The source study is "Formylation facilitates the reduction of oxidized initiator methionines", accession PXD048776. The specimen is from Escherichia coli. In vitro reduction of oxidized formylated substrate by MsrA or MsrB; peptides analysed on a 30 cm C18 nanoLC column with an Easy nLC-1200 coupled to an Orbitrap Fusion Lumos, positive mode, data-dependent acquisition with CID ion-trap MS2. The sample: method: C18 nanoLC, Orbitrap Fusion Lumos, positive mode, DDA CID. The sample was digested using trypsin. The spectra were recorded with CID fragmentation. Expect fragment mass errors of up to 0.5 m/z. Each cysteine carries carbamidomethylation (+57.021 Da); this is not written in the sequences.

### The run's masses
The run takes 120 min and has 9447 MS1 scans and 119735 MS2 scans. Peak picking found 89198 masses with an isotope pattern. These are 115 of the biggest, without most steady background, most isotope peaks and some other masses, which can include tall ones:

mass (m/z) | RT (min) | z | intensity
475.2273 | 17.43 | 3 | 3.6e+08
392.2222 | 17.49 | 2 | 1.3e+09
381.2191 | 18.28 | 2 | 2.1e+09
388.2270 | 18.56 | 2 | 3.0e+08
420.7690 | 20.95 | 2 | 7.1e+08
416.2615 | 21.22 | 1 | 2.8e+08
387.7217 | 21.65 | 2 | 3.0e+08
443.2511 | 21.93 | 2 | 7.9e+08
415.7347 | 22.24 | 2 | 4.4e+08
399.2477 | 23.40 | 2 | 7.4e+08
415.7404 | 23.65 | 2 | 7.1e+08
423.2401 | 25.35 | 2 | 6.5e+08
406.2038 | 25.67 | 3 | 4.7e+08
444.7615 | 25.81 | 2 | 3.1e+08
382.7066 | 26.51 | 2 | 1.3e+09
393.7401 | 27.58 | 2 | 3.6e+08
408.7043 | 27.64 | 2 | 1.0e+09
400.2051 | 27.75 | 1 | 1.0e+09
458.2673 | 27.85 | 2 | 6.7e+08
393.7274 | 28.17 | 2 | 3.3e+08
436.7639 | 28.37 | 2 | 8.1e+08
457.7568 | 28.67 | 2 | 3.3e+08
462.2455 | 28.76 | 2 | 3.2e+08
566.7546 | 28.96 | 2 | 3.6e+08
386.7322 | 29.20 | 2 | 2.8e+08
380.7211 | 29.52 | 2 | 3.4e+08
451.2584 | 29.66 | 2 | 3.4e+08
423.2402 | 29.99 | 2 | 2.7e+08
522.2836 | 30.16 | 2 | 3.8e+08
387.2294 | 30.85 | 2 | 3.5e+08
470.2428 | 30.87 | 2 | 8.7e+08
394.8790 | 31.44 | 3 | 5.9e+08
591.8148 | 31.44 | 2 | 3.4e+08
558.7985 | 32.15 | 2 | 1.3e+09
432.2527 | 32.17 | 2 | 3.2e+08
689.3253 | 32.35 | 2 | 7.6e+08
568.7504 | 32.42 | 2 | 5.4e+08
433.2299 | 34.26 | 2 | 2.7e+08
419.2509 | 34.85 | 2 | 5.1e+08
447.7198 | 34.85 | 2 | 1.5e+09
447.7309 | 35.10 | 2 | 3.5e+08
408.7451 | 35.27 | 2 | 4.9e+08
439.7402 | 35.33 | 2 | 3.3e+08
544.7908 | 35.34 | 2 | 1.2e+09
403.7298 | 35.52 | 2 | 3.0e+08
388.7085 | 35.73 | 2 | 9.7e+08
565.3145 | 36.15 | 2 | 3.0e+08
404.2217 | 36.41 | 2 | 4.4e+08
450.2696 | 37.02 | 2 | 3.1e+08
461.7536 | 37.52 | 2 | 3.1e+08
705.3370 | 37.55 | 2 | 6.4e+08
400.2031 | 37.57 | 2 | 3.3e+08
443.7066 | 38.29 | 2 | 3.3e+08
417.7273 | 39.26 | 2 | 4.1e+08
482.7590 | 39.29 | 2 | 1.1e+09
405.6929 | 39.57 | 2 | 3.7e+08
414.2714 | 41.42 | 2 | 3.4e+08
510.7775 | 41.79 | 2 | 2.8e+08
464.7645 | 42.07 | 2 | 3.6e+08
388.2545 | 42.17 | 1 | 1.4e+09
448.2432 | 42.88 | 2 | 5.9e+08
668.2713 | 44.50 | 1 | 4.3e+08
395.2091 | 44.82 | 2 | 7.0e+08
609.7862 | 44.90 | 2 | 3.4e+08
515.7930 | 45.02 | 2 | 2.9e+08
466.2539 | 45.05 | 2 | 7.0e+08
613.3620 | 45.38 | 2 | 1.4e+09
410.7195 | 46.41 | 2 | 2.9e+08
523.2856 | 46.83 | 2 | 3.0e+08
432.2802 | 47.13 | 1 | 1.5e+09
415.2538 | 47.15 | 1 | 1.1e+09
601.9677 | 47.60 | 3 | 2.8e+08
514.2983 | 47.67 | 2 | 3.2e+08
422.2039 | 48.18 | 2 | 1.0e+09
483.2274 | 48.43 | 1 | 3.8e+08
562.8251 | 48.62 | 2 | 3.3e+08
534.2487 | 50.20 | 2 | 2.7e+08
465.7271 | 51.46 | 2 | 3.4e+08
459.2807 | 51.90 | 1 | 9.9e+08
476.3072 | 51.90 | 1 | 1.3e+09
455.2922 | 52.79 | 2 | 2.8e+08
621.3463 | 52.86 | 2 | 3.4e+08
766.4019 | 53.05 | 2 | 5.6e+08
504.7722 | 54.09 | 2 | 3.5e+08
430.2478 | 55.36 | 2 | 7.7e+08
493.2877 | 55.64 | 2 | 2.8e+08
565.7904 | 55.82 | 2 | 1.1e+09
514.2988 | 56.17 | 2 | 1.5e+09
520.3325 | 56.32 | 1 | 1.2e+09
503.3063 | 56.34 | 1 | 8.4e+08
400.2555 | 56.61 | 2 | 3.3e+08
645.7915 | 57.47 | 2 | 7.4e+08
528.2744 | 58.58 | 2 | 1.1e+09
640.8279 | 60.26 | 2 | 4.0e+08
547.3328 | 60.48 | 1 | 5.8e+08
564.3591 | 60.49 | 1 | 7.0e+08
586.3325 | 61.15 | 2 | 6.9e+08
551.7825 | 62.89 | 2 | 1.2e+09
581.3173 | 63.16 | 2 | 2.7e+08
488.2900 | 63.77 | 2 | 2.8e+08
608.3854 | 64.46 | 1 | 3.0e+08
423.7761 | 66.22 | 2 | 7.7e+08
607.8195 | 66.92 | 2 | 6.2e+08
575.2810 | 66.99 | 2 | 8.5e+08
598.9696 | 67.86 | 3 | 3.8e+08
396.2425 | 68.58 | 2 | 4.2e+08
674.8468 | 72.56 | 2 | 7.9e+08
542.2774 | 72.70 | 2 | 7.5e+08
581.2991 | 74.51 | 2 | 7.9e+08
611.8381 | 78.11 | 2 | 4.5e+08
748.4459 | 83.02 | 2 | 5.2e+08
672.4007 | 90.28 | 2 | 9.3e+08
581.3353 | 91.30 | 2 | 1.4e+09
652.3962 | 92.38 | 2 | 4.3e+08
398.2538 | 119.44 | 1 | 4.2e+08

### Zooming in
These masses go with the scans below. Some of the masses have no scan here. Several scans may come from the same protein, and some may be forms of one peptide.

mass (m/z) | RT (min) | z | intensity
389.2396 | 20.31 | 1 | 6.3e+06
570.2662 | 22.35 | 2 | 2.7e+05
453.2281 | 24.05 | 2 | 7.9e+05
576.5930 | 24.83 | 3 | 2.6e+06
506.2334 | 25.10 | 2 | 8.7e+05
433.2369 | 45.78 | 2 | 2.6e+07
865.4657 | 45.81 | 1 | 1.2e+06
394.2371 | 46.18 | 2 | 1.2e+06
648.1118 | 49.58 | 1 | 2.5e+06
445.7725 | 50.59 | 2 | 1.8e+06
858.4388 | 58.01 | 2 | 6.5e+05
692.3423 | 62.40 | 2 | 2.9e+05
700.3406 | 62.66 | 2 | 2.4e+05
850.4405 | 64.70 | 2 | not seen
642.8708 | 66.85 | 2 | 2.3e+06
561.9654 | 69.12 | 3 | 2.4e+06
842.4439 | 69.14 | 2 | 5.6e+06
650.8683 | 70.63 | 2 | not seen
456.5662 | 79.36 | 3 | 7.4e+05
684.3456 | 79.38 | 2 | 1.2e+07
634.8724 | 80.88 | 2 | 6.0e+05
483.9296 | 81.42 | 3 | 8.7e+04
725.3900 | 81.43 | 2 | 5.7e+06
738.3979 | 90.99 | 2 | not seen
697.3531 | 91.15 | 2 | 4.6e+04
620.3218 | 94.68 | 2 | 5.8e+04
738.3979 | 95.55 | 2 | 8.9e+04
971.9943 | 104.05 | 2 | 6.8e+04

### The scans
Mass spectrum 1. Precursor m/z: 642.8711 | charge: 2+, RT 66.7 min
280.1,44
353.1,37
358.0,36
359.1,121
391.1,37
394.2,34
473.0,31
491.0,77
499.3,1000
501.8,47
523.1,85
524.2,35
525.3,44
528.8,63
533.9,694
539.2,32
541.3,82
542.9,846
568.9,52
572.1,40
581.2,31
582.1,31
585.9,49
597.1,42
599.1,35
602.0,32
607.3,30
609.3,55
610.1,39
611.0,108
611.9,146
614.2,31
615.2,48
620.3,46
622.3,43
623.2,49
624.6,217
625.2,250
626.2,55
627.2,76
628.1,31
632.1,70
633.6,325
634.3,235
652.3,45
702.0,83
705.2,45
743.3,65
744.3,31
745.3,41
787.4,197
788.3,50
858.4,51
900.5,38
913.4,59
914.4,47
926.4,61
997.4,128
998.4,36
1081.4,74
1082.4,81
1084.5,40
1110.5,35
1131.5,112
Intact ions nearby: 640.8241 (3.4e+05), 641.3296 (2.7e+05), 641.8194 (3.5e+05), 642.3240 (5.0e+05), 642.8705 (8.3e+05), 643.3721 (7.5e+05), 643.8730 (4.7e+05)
Match: LSSPIM(+15.99)PAIAIR
Confidence: 99%
Ion assignments: 359.1 -> y3; 499.3 -> y9^2; 525.3 -> y5-H2O; 533.9 -> y10-H2O^2; 542.9 -> y10^2; 622.3 -> y6-H2O; 627.2 -> b6-H2O; 628.1 -> b6-H2O+i; 633.6 -> precursor-H2O^2; 787.4 -> y7; 788.3 -> y7+i; 900.5 -> y8; 926.4 -> b9; 997.4 -> y9 or b10; 1082.4 -> a11; 1084.5 -> y10; 1110.5 -> b11

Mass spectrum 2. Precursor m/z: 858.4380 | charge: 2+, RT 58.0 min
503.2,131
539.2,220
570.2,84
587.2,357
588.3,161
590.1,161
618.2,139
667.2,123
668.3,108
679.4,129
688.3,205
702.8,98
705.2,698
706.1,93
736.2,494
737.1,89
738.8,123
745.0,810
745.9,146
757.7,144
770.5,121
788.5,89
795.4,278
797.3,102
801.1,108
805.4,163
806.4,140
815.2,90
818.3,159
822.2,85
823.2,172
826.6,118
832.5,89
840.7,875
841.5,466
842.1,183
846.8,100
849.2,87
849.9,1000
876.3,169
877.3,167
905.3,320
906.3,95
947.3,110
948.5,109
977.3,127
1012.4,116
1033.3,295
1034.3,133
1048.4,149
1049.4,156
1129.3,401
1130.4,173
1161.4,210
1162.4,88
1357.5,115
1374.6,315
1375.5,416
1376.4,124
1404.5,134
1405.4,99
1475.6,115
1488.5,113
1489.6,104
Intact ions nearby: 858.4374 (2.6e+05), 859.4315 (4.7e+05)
Match: NINPTQTAAW(+31.99)QALQK
Confidence: 90%
Ion assignments: 570.2 -> y5-NH3; 587.2 -> y5; 588.3 -> y5+i; 668.3 -> b6; 745.0 -> y13^2; 805.4 -> y6; 876.3 -> y7; 947.3 -> y8; 1048.4 -> y9; 1129.3 -> b10; 1130.4 -> b10+i; 1357.5 -> y12-NH3; 1374.6 -> y12; 1488.5 -> y13; 1489.6 -> y13+i

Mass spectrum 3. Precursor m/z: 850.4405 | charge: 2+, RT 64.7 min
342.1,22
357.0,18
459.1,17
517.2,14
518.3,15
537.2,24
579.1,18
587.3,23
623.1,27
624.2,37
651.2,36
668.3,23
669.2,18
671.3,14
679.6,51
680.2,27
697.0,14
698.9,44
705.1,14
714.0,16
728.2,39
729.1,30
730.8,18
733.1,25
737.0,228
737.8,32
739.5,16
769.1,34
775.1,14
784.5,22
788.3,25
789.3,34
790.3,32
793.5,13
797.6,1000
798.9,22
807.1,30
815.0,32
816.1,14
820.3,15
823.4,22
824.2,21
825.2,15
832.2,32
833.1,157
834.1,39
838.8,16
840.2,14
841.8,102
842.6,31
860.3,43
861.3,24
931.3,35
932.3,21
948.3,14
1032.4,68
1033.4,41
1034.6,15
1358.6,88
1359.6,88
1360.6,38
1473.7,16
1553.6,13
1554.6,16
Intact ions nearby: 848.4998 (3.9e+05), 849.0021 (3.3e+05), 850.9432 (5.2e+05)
Relative to scan 2, the neutral mass is about 15.99 Da lighter. Shared peaks include scan 2's b6 and y5. Moved by the same mass: scan 2's y6 to 789.3, y7 to 860.3, y8 to 931.3, y9 to 1032.4, y12 to 1358.6.
Match: NINPTQTAAW(+15.99)QALQK
Confidence: 90%
Ion assignments: 342.1 -> b3; 459.1 -> y4; 587.3 -> y5; 651.2 -> b6-NH3; 668.3 -> b6; 737.0 -> y13^2; 789.3 -> y6; 823.4 -> b8-NH3; 860.3 -> y7; 861.3 -> y7+i; 931.3 -> y8; 932.3 -> y8+i; 1032.4 -> y9; 1033.4 -> y9+i; 1358.6 -> y12; 1359.6 -> y12+i; 1553.6 -> b14

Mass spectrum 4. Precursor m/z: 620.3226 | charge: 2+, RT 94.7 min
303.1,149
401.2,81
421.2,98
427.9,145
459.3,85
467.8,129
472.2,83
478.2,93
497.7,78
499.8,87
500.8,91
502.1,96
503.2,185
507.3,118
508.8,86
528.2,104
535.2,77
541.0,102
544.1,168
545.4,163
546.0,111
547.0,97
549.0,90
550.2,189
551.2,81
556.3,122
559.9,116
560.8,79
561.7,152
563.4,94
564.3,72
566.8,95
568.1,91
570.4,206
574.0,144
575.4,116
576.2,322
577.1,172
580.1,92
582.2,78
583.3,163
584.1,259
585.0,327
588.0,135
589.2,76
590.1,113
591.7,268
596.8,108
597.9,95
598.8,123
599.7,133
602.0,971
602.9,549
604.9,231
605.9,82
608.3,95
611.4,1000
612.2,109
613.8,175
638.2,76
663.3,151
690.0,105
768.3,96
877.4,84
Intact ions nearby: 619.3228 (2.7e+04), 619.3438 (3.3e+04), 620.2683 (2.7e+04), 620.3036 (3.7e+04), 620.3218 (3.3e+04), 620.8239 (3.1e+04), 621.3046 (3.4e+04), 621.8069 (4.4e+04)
Match: SFQDVLEFVR
Confidence: 98%
Ion assignments: 421.2 -> y3; 478.2 -> b4; 550.2 -> y4; 551.2 -> y4+i; 611.4 -> precursor-H2O^2; 663.3 -> y5; 877.4 -> y7

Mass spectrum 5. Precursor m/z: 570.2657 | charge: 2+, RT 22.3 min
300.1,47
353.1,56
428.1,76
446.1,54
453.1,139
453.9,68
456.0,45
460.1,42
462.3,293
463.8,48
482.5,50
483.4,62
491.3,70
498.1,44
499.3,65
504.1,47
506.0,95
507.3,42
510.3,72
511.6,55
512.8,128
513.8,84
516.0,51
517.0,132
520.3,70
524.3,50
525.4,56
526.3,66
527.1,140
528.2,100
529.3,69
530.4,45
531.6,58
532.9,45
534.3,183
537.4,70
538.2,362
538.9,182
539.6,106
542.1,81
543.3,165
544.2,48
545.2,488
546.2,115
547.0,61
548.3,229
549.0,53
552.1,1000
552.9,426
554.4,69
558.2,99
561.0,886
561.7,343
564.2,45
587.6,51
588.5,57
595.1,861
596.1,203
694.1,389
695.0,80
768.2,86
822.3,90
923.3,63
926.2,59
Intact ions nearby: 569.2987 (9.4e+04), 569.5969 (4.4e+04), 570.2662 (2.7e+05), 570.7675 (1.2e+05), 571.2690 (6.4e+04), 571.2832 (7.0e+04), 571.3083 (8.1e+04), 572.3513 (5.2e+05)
Match: DTTQVPSTM(+31.99)K
Confidence: 85%
Ion assignments: 300.1 -> b3-H2O; 428.1 -> b4-H2O; 446.1 -> b4; 462.3 -> y8^2; 498.1 -> y4; 512.8 -> y9^2; 527.1 -> b5-H2O; 545.2 -> b5; 546.2 -> b5+i; 561.0 -> precursor-H2O^2; 595.1 -> y5; 596.1 -> y5+i; 694.1 -> y6; 695.0 -> y6+i; 822.3 -> y7; 923.3 -> y8

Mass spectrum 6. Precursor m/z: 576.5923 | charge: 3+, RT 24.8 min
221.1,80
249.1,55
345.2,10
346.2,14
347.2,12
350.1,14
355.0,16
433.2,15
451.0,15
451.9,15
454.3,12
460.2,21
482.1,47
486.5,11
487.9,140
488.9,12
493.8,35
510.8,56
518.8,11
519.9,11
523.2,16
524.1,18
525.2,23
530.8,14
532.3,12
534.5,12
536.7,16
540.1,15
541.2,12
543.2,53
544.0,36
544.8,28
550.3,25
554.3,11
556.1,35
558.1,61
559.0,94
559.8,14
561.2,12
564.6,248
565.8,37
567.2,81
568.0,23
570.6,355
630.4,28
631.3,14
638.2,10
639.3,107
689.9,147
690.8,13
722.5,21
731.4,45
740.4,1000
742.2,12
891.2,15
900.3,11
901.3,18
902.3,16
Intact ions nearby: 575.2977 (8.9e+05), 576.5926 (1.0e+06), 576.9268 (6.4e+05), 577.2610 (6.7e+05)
Match: TFTTQETM(+31.99)TNAHSAR
Confidence: 85%
Ion assignments: 221.1 -> a2; 249.1 -> b2; 487.9 -> y13-H2O^3; 510.8 -> y9^2; 543.2 -> y14^3; 570.6 -> precursor-H2O^3; 639.3 -> y11^2; 689.9 -> y12^2; 731.4 -> y13-H2O^2; 740.4 -> y13^2

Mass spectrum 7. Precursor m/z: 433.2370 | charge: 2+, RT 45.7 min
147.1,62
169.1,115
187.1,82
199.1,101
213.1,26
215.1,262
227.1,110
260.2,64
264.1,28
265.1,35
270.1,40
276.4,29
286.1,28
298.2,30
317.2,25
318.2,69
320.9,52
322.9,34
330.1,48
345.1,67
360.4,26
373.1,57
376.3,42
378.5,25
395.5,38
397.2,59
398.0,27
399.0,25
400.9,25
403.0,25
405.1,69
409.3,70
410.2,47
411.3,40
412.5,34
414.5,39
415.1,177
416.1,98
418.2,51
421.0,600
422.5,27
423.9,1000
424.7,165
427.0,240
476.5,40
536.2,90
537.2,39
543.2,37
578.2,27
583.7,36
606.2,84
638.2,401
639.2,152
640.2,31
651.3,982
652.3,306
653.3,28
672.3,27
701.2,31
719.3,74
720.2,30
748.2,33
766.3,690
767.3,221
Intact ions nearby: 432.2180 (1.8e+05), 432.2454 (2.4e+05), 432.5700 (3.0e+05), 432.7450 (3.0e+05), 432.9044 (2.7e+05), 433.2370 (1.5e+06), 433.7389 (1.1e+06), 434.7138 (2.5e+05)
Match: VDDYIIK
Confidence: 99%
Ion assignments: 147.1 -> y1; 187.1 -> a2; 215.1 -> b2; 260.2 -> y2; 330.1 -> b3; 373.1 -> y3; 423.9 -> precursor-H2O^2; 536.2 -> y4; 537.2 -> y4+i; 578.2 -> a5; 606.2 -> b5; 651.3 -> y5; 652.3 -> y5+i; 701.2 -> b6-H2O; 719.3 -> b6; 720.2 -> b6+i; 766.3 -> y6; 767.3 -> y6+i

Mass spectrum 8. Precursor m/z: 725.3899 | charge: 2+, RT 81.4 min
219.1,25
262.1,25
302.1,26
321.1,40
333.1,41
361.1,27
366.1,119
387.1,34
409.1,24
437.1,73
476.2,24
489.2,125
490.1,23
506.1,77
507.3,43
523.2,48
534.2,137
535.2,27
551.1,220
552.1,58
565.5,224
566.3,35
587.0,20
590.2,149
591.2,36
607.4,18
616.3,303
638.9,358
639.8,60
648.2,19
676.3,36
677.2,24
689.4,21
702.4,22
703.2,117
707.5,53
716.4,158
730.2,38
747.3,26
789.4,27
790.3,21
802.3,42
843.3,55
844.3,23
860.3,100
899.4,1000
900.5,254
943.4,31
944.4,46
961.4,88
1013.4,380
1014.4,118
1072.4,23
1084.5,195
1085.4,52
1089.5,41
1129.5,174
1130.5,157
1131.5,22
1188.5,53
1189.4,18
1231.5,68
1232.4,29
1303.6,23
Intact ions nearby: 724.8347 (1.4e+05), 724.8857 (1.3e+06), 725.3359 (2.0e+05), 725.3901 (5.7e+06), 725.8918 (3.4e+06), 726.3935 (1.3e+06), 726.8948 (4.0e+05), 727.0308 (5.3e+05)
Match: AFFANPVLTGAVDK
Confidence: 99%
Ion assignments: 219.1 -> b2; 262.1 -> y2; 361.1 -> y3; 366.1 -> b3; 409.1 -> a4; 437.1 -> b4; 489.2 -> y5; 490.1 -> y5+i; 523.2 -> a5; 534.2 -> b5-NH3; 535.2 -> b5-NH3+i; 551.1 -> b5; 552.1 -> b5+i; 590.2 -> y6; 591.2 -> y6+i; 616.3 -> y12^2; 648.2 -> b6; 703.2 -> y7; 716.4 -> precursor-H2O^2; 730.2 -> b7-NH3; 747.3 -> b7; 802.3 -> y8; 843.3 -> b8-NH3; 844.3 -> b8-NH3+i; 860.3 -> b8; 899.4 -> y9; 900.5 -> y9+i; 943.4 -> b9-H2O; 944.4 -> b9-NH3; 961.4 -> b9; 1013.4 -> y10; 1014.4 -> y10+i; 1072.4 -> b11-NH3; 1084.5 -> y11; 1085.4 -> y11+i; 1089.5 -> b11; 1188.5 -> b12; 1189.4 -> b12+i; 1231.5 -> y12; 1232.4 -> y12+i; 1303.6 -> b13

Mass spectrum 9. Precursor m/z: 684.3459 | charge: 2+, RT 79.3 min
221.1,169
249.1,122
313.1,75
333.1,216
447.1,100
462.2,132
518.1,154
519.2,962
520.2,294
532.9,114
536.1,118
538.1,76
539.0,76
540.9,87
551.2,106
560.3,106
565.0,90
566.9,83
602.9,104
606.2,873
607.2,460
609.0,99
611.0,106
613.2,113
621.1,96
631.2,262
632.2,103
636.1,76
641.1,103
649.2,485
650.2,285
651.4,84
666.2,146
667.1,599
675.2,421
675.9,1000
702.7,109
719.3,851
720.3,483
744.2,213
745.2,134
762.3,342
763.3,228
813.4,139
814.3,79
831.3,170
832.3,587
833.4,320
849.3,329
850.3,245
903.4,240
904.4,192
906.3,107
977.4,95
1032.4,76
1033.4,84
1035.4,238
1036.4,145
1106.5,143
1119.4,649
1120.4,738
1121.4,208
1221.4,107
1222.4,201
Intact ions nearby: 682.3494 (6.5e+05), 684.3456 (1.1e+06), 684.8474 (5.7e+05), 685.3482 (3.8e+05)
Match: TFSEAIISGEWK
Confidence: 99%
Ion assignments: 221.1 -> a2; 249.1 -> b2; 333.1 -> y2; 447.1 -> b4-H2O; 462.2 -> y3; 518.1 -> b5-H2O; 519.2 -> y4; 520.2 -> y4+i; 536.1 -> b5; 560.3 -> y10^2; 606.2 -> y5; 607.2 -> y5+i; 631.2 -> b6-H2O; 632.2 -> b6-H2O+i; 649.2 -> b6; 675.2 -> precursor-H2O^2; 719.3 -> y6; 720.3 -> y6+i; 744.2 -> b7-H2O; 745.2 -> b7-H2O+i; 762.3 -> b7; 831.3 -> b8-H2O; 832.3 -> y7; 833.4 -> y7+i; 849.3 -> b8; 903.4 -> y8; 906.3 -> b9; 1032.4 -> y9; 1035.4 -> b10; 1036.4 -> b10+i; 1119.4 -> y10; 1221.4 -> b11

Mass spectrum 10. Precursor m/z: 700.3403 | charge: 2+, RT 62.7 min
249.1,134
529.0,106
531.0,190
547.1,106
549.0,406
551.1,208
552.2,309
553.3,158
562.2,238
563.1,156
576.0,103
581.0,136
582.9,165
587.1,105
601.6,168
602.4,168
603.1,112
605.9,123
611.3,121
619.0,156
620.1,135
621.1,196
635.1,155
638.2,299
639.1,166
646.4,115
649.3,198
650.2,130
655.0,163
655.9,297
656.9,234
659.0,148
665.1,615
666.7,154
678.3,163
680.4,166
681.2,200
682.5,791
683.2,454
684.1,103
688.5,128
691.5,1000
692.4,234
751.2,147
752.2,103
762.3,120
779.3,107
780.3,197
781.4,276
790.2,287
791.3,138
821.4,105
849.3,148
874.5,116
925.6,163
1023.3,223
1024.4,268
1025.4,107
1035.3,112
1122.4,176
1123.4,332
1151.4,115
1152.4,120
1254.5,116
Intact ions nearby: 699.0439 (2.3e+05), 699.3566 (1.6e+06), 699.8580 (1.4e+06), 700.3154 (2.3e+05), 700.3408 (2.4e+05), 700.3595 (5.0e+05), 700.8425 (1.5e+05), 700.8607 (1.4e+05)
Against scan 9, the neutral mass is about 31.99 Da heavier. Recurring here: that scan's b2, b6, b7, b8 and b10. Moved by the same mass: scan 9's y4 to 551.1, y5 to 638.2, y6 to 751.2, y10 to 1151.4.
Match: TFSEAIISGEW(+31.99)K
Confidence: 75%
Ion assignments: 249.1 -> b2; 551.1 -> y4; 638.2 -> y5; 639.1 -> y5+i; 649.3 -> b6; 691.5 -> precursor-H2O^2; 751.2 -> y6; 762.3 -> b7; 849.3 -> b8; 1035.3 -> b10; 1151.4 -> y10

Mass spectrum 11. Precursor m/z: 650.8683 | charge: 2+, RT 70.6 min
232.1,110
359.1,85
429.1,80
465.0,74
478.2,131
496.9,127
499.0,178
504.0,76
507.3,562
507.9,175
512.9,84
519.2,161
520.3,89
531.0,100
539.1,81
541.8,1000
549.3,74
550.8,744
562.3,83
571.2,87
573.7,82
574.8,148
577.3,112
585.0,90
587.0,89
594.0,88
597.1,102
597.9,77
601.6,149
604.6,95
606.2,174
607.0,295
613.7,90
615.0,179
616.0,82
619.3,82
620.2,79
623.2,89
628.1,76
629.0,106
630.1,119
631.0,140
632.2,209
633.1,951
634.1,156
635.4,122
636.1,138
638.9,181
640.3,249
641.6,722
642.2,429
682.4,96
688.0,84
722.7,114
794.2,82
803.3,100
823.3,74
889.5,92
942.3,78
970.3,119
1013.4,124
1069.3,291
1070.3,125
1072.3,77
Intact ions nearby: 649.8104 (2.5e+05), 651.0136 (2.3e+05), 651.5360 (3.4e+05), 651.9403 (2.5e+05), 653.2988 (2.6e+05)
Compared with scan 1, the neutral mass is about 15.99 Da heavier. Recurring here: that scan's y3. Shifted by that mass, divided by the ion's charge: scan 1's b9 to 942.3, y7 to 803.3, y9^2 to 507.3, y10^2 to 550.8.
Match: LSSPIM(+31.99)PAIAIR
Confidence: 90%
Ion assignments: 359.1 -> y3; 507.3 -> y9^2; 541.8 -> y10-H2O^2; 550.8 -> y10^2; 640.3 -> y6; 641.6 -> precursor-H2O^2; 803.3 -> y7; 942.3 -> b9; 1013.4 -> y9 or b10

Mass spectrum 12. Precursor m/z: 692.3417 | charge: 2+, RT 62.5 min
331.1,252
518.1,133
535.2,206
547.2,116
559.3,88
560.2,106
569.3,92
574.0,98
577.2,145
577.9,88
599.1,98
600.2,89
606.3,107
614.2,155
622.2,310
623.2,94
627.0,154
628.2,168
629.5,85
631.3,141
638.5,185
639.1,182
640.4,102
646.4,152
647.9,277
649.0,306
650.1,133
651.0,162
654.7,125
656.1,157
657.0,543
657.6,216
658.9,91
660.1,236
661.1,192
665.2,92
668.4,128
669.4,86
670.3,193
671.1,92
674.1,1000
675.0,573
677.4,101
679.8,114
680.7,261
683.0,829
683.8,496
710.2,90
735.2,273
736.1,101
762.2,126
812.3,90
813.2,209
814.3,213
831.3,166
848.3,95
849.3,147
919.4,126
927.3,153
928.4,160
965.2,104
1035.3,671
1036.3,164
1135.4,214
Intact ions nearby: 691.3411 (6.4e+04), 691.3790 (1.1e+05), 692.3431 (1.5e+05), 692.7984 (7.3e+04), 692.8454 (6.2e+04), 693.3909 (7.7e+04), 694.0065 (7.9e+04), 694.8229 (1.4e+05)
Against scan 9, this peptide measures about 15.99 Da heavier. The peaks in common include scan 9's b7, b8 and b10. Moved by the same mass: that scan's y4 to 535.2, y5 to 622.2, y6 to 735.2, y7 to 848.3, y8 to 919.4.
Match: TFSEAIISGEW(+15.99)K
Confidence: 60%
Ion assignments: 518.1 -> b5-H2O or y4-NH3; 535.2 -> y4; 622.2 -> y5; 623.2 -> y5+i; 631.3 -> b6-H2O; 683.0 -> precursor-H2O^2; 735.2 -> y6; 736.1 -> y6+i; 762.2 -> b7; 831.3 -> b8-H2O or y7-NH3; 848.3 -> y7; 849.3 -> b8; 919.4 -> y8; 1035.3 -> b10; 1036.3 -> b10+i; 1135.4 -> y10

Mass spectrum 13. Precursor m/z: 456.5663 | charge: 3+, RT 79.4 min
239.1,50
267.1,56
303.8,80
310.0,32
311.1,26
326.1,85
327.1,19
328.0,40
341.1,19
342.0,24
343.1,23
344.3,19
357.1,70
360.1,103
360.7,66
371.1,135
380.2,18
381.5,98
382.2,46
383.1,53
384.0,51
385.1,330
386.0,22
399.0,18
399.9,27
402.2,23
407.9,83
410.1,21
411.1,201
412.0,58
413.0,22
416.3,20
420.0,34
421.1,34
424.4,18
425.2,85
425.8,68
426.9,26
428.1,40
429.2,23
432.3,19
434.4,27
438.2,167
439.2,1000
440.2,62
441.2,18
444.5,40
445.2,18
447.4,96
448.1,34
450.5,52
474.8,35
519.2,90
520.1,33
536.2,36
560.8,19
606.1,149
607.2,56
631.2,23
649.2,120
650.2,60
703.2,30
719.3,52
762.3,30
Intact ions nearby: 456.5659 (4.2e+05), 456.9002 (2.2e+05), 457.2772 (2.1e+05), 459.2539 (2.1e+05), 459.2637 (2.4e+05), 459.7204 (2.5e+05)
Same neutral mass as scan 9, in a different charge state and at about the same time. Shared peaks include that scan's b5, b6, b7, y4, y5 and y6.
Match: TFSEAIISGEWK
Confidence: 90%
Ion assignments: 360.1 -> y6^2; 381.5 -> b7^2; 407.9 -> y7-H2O^2; 425.2 -> b8^2; 519.2 -> y4; 520.1 -> y4+i; 536.2 -> b5; 606.1 -> y5; 607.2 -> y5+i; 649.2 -> b6; 650.2 -> b6+i; 719.3 -> y6; 762.3 -> b7

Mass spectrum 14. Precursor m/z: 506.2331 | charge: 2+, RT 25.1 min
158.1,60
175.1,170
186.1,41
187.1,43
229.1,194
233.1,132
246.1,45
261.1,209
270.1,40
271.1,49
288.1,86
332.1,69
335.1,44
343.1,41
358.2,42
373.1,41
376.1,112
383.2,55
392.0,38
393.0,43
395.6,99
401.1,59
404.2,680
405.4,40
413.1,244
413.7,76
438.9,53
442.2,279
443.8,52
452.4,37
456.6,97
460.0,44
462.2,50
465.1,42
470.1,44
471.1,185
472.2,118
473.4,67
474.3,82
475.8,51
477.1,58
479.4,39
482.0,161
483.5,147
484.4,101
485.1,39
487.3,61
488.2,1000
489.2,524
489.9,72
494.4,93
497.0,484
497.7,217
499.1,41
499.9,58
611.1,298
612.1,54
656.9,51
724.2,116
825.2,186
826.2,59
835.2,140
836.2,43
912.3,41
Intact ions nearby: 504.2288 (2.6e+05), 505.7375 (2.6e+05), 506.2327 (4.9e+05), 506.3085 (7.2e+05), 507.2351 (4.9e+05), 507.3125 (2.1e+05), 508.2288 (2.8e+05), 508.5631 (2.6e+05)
Match: VSTLEM(+15.99)CR
Confidence: 99%
Ion assignments: 158.1 -> y1-NH3; 175.1 -> y1; 187.1 -> b2; 270.1 -> b3-H2O; 288.1 -> b3; 335.1 -> y2; 373.1 -> a4; 383.2 -> b4-H2O; 401.1 -> b4; 404.2 -> y6-H2O^2; 413.1 -> y6^2; 456.6 -> y7^2; 465.1 -> y3-NH3; 482.0 -> y3; 497.0 -> precursor-H2O^2; 611.1 -> y4; 612.1 -> y4+i; 724.2 -> y5; 825.2 -> y6; 826.2 -> y6+i; 912.3 -> y7

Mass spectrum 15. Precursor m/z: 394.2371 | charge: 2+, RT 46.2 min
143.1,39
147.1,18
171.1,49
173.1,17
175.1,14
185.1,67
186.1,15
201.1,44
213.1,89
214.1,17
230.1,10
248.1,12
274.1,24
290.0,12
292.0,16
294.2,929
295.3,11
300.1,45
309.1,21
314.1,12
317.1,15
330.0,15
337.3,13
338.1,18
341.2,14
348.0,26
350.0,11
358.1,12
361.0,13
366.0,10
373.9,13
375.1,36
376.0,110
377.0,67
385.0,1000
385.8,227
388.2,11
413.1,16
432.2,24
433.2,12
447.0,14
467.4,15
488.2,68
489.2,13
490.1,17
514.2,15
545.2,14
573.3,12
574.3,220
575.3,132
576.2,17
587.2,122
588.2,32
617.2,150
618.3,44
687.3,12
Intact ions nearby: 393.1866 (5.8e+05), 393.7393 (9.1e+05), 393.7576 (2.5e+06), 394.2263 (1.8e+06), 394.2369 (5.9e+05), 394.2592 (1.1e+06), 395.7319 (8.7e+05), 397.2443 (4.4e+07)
Match: AVELTVR
Confidence: 95%
Ion assignments: 143.1 -> a2; 171.1 -> b2; 274.1 -> y2; 300.1 -> b3; 309.1 -> y5^2; 375.1 -> y3; 385.0 -> precursor-H2O^2; 488.2 -> y4; 489.2 -> y4+i; 617.2 -> y5; 618.3 -> y5+i

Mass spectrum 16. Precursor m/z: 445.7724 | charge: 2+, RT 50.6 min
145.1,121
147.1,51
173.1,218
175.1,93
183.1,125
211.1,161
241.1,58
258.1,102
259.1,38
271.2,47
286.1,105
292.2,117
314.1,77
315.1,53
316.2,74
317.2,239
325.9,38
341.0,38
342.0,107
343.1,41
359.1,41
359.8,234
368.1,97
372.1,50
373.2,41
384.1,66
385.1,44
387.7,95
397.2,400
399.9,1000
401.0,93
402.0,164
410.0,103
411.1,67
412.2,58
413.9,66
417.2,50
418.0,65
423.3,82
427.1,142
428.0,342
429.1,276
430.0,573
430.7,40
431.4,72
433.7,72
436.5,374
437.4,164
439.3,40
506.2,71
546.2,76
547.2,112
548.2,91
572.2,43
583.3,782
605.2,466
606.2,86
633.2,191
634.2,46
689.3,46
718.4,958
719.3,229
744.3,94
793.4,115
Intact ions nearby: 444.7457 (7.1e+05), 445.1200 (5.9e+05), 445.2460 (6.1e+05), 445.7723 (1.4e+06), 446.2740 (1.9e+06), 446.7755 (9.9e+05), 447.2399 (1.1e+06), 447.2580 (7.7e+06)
Match: TAIVM(+15.99)VLK
Confidence: 95%
Ion assignments: 145.1 -> a2; 147.1 -> y1; 173.1 -> b2; 258.1 -> a3; 286.1 -> b3; 359.1 -> y3; 359.8 -> y6^2; 436.5 -> precursor-H2O^2; 506.2 -> y4; 605.2 -> y5; 606.2 -> y5+i; 718.4 -> y6; 719.3 -> y6+i; 744.3 -> b7

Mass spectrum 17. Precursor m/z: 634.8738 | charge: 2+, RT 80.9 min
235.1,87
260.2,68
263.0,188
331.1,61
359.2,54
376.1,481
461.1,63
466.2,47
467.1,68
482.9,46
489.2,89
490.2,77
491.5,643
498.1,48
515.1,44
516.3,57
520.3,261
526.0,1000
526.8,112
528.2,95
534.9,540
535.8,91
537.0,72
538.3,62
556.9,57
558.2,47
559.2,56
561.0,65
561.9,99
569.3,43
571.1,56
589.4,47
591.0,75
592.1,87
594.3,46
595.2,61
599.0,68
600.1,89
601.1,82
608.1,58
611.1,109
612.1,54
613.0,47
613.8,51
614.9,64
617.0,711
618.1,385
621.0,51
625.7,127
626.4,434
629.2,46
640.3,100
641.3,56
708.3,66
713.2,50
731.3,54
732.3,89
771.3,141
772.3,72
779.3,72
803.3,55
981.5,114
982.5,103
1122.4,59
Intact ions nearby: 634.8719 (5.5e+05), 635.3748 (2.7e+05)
Relative to scan 1, this peptide measures about 15.99 Da lighter. Shared peaks include that scan's y3. Moved by the same mass, divided by the ion's charge: scan 1's y7 to 771.3, y9^2 to 491.5, y10^2 to 534.9.
Match: LSSPIMPAIAIR
Confidence: 98%
Ion assignments: 260.2 -> a3; 359.2 -> y3; 491.5 -> y9^2; 498.1 -> b5; 534.9 -> y10^2; 611.1 -> b6-H2O; 612.1 -> b6-H2O+i; 625.7 -> precursor-H2O^2; 629.2 -> b6; 640.3 -> y6; 641.3 -> y6+i; 708.3 -> b7-H2O; 771.3 -> y7; 772.3 -> y7+i; 779.3 -> b8-H2O; 981.5 -> y9 or b10

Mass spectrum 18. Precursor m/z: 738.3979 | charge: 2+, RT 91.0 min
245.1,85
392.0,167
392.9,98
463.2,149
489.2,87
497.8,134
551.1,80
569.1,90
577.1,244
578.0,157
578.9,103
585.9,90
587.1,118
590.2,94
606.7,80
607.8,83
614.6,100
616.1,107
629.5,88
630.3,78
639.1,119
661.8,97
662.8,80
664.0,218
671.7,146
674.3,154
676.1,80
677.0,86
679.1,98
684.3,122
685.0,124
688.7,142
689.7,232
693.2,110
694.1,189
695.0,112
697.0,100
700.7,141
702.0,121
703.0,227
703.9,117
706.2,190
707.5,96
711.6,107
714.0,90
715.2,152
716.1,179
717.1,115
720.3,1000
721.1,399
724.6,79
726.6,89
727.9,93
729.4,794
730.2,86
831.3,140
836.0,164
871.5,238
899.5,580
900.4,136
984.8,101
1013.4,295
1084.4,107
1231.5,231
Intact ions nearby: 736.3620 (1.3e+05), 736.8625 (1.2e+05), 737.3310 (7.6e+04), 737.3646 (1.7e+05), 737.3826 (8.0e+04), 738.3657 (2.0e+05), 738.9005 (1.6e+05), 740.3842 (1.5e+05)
Relative to scan 8, this peptide measures about 26.02 Da heavier. Shared peaks include that scan's y5, y6, y9, y10, y11 and y12. Shifted by that mass: that scan's b2 to 245.1, b3 to 392.0, b4 to 463.2, b5 to 577.1, b6 to 674.3.
Match: (+26.02)-AFFANPVLTGAVDK
Confidence: 85%
Ion assignments: 245.1 -> b2; 392.0 -> b3; 463.2 -> b4; 489.2 -> y5; 577.1 -> b5; 590.2 -> y6; 674.3 -> b6; 729.4 -> precursor-H2O^2; 899.5 -> y9; 900.4 -> y9+i; 1013.4 -> y10; 1084.4 -> y11; 1231.5 -> y12

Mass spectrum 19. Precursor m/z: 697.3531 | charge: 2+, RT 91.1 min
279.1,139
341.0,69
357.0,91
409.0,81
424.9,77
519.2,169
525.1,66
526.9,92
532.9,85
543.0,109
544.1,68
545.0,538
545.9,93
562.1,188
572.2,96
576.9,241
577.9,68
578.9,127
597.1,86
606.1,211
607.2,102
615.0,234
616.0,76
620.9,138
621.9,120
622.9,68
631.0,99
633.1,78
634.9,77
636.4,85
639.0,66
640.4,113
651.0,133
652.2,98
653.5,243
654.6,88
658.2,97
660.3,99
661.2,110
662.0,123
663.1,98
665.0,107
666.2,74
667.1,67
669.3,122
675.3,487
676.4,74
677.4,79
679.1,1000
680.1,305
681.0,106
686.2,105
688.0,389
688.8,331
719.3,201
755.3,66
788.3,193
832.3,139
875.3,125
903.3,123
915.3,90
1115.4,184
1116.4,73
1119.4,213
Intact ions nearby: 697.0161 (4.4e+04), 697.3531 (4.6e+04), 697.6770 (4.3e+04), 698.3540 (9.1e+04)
Compared with scan 9, this peptide measures about 26.01 Da heavier. The peaks in common include that scan's y4, y5, y6, y7, y8 and y10. Moved by the same mass: scan 9's b5 to 562.1, b6 to 675.3, b7 to 788.3, b8 to 875.3.
Match: (+26.02)-TFSEAIISGEWK
Confidence: 85%
Ion assignments: 519.2 -> y4; 562.1 -> b5; 606.1 -> y5; 607.2 -> y5+i; 675.3 -> b6; 676.4 -> b6+i; 688.0 -> precursor-H2O^2; 719.3 -> y6; 788.3 -> b7; 832.3 -> y7; 875.3 -> b8; 903.3 -> y8; 1119.4 -> y10

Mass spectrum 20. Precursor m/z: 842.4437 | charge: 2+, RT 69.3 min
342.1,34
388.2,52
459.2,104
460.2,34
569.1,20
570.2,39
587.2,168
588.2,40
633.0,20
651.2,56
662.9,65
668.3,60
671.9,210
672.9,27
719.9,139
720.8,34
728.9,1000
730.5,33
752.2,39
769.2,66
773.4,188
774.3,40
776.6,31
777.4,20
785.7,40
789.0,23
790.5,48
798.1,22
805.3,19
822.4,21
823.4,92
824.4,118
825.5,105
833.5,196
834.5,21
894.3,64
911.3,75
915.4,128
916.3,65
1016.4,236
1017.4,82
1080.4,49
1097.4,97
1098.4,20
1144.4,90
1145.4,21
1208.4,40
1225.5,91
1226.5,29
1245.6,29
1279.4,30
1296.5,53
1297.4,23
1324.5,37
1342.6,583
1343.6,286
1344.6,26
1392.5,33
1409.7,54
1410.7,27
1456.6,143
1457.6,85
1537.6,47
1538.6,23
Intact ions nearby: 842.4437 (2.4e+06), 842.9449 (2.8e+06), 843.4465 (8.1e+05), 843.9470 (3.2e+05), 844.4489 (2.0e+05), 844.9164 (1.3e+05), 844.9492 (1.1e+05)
Relative to scan 3, this peptide measures about 15.99 Da lighter. Recurring here: scan 3's b3, b6, y4 and y5. Shifted by that mass: scan 3's b14 to 1537.6, y6 to 773.4, y8 to 915.4, y9 to 1016.4, y12 to 1342.6.
Match: NINPTQTAAWQALQK
Confidence: 99%
Ion assignments: 342.1 -> b3; 388.2 -> y3; 459.2 -> y4; 460.2 -> y4+i; 569.1 -> y5-H2O; 570.2 -> y5-NH3; 587.2 -> y5; 588.2 -> y5+i; 651.2 -> b6-NH3; 668.3 -> b6; 671.9 -> y12^2; 719.9 -> y13-H2O^2; 728.9 -> y13^2; 752.2 -> b7-NH3; 769.2 -> b7; 773.4 -> y6; 774.3 -> y6+i; 822.4 -> b8-H2O; 823.4 -> b8-NH3; 833.5 -> precursor-H2O^2; 894.3 -> b9-NH3; 911.3 -> b9; 915.4 -> y8; 916.3 -> y8+i; 1016.4 -> y9; 1017.4 -> y9+i; 1080.4 -> b10-NH3; 1097.4 -> b10; 1098.4 -> b10+i; 1144.4 -> y10; 1145.4 -> y10+i; 1208.4 -> b11-NH3; 1225.5 -> b11; 1226.5 -> b11+i; 1245.6 -> y11; 1279.4 -> b12-NH3; 1296.5 -> b12; 1297.4 -> b12+i; 1342.6 -> y12; 1343.6 -> y12+i; 1392.5 -> b13-NH3; 1409.7 -> b13; 1410.7 -> b13+i; 1456.6 -> y13; 1457.6 -> y13+i; 1537.6 -> b14; 1538.6 -> b14+i

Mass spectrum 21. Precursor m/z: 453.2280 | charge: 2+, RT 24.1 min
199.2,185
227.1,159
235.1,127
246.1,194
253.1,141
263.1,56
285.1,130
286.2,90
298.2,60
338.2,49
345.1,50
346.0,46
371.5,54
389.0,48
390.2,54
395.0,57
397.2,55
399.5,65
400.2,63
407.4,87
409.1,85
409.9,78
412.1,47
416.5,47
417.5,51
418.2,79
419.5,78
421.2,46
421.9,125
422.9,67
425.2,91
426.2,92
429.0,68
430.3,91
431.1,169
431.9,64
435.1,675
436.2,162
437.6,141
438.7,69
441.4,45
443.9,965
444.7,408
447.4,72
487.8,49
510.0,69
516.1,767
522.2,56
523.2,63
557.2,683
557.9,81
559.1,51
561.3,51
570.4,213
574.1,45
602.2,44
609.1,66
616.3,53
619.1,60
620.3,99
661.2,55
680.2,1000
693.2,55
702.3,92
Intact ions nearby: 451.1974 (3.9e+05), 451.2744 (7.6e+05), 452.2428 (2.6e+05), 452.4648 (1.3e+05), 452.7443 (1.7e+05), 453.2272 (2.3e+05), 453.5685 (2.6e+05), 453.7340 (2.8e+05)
Match: unidentified

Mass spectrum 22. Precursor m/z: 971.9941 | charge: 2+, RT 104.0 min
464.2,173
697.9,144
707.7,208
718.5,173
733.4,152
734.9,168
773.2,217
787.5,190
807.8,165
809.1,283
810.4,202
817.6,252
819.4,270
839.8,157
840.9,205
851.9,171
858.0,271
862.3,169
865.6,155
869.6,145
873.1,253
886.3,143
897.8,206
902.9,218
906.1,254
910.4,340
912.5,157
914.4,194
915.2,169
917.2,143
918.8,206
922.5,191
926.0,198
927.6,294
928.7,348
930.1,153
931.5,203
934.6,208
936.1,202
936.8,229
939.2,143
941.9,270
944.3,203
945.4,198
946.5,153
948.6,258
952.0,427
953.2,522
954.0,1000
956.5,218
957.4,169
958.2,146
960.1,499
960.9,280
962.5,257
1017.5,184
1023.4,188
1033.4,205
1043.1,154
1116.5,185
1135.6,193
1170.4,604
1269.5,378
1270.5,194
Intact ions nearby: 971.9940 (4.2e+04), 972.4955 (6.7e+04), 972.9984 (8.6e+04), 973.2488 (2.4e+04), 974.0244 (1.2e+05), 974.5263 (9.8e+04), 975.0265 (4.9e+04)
Match: VVNVDFVM(+15.99)LTEYAADIK
Confidence: 90%
Ion assignments: 773.2 -> b7; 809.1 -> y7; 910.4 -> y8; 922.5 -> y16^2; 1023.4 -> y9; 1033.4 -> b9; 1116.5 -> b10-H2O; 1170.4 -> y10; 1269.5 -> y11; 1270.5 -> y11+i

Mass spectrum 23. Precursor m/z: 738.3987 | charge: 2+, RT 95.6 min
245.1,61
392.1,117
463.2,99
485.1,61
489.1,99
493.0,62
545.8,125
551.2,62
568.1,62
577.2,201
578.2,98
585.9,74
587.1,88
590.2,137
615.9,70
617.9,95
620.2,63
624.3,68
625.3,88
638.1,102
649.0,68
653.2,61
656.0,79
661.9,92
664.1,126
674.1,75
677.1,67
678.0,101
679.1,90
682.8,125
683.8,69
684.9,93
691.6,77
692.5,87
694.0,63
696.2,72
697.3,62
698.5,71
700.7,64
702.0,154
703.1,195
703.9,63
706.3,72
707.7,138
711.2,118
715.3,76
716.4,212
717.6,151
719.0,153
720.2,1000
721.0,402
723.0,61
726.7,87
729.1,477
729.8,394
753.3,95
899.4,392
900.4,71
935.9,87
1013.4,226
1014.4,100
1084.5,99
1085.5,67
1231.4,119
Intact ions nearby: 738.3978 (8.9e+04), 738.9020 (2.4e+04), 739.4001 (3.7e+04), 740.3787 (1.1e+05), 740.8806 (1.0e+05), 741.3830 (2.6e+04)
The same precursor as scan 18, but 5 min later. Shared peaks include that scan's b5, b6, y5, y6, y9, y10, y11 and y12.
Match: (+26.02)-AFFANPVLTGAVDK
Confidence: 80%
Ion assignments: 392.1 -> b3; 463.2 -> b4; 489.1 -> y5; 577.2 -> b5; 578.2 -> b5+i; 590.2 -> y6; 674.1 -> b6; 729.1 -> precursor-H2O^2; 899.4 -> y9; 900.4 -> y9+i; 1013.4 -> y10; 1014.4 -> y10+i; 1084.5 -> y11; 1085.5 -> y11+i; 1231.4 -> y12

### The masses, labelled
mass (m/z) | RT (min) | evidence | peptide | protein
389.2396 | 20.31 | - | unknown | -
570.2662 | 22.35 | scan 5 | DTTQVPSTM(+31.99)K | lptE
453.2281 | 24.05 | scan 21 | unknown | -
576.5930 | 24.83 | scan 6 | TFTTQETM(+31.99)TNAHSAR | pgi
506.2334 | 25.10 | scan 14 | VSTLEM(+15.99)CR | murQ
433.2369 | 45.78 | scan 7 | VDDYIIK | tmaR
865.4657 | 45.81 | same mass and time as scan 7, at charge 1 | VDDYIIK | tmaR
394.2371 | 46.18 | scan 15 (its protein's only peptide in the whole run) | AVELTVR | yqiK (rests on one peptide)
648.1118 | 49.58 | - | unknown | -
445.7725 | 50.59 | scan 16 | TAIVM(+15.99)VLK | murQ
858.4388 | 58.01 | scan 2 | NINPTQTAAW(+31.99)QALQK | pgi
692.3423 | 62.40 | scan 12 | TFSEAIISGEW(+15.99)K (uncertain) | pgi, if the peptide is right
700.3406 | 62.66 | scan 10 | TFSEAIISGEW(+31.99)K (uncertain) | pgi, if the peptide is right
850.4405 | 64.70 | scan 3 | NINPTQTAAW(+15.99)QALQK | pgi
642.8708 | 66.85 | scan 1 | LSSPIM(+15.99)PAIAIR | cysE
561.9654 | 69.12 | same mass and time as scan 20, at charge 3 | NINPTQTAAWQALQK | pgi
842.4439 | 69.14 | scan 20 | NINPTQTAAWQALQK | pgi
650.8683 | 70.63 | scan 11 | LSSPIM(+31.99)PAIAIR | cysE
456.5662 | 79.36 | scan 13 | TFSEAIISGEWK | pgi
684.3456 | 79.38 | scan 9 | TFSEAIISGEWK | pgi
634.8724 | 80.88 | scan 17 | LSSPIMPAIAIR | cysE
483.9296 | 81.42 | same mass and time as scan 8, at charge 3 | AFFANPVLTGAVDK | gpmI
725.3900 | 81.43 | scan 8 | AFFANPVLTGAVDK | gpmI
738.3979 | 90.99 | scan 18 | (+26.02)-AFFANPVLTGAVDK | gpmI
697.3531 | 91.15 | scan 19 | (+26.02)-TFSEAIISGEWK | pgi
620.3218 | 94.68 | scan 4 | SFQDVLEFVR | tmaR
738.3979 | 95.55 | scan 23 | (+26.02)-AFFANPVLTGAVDK (uncertain) | gpmI, if the peptide is right
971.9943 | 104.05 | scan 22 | VVNVDFVM(+15.99)LTEYAADIK | gpmI

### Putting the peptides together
- Scans 2, 3, 6, 9, 13, 19 and 20: 3 peptides of Glucose-6-phosphate isomerase (pgi, P0A6T2). These scans cover residues 3-17, 129-140 and 209-223 of its 549 residues. Scans 10 and 12 may belong here too.
- Scans 4 and 7: 2 peptides of Pole-localizer protein TmaR (tmaR, P0A8M8). These scans cover residues 7-16 and 76-82 of its 109 residues.
- Scans 8, 18 and 22: 2 peptides of 2,3-bisphosphoglycerate-independent phosphoglycerate mutase (gpmI, Q8XDE9). These scans cover residues 92-105 and 287-303 of its 514 residues. Scan 23 may belong here too.
- Scans 14 and 16: 2 peptides of N-acetylmuramic acid 6-phosphate etherase (murQ, P76535). These scans cover residues 21-28 and 266-273 of its 298 residues.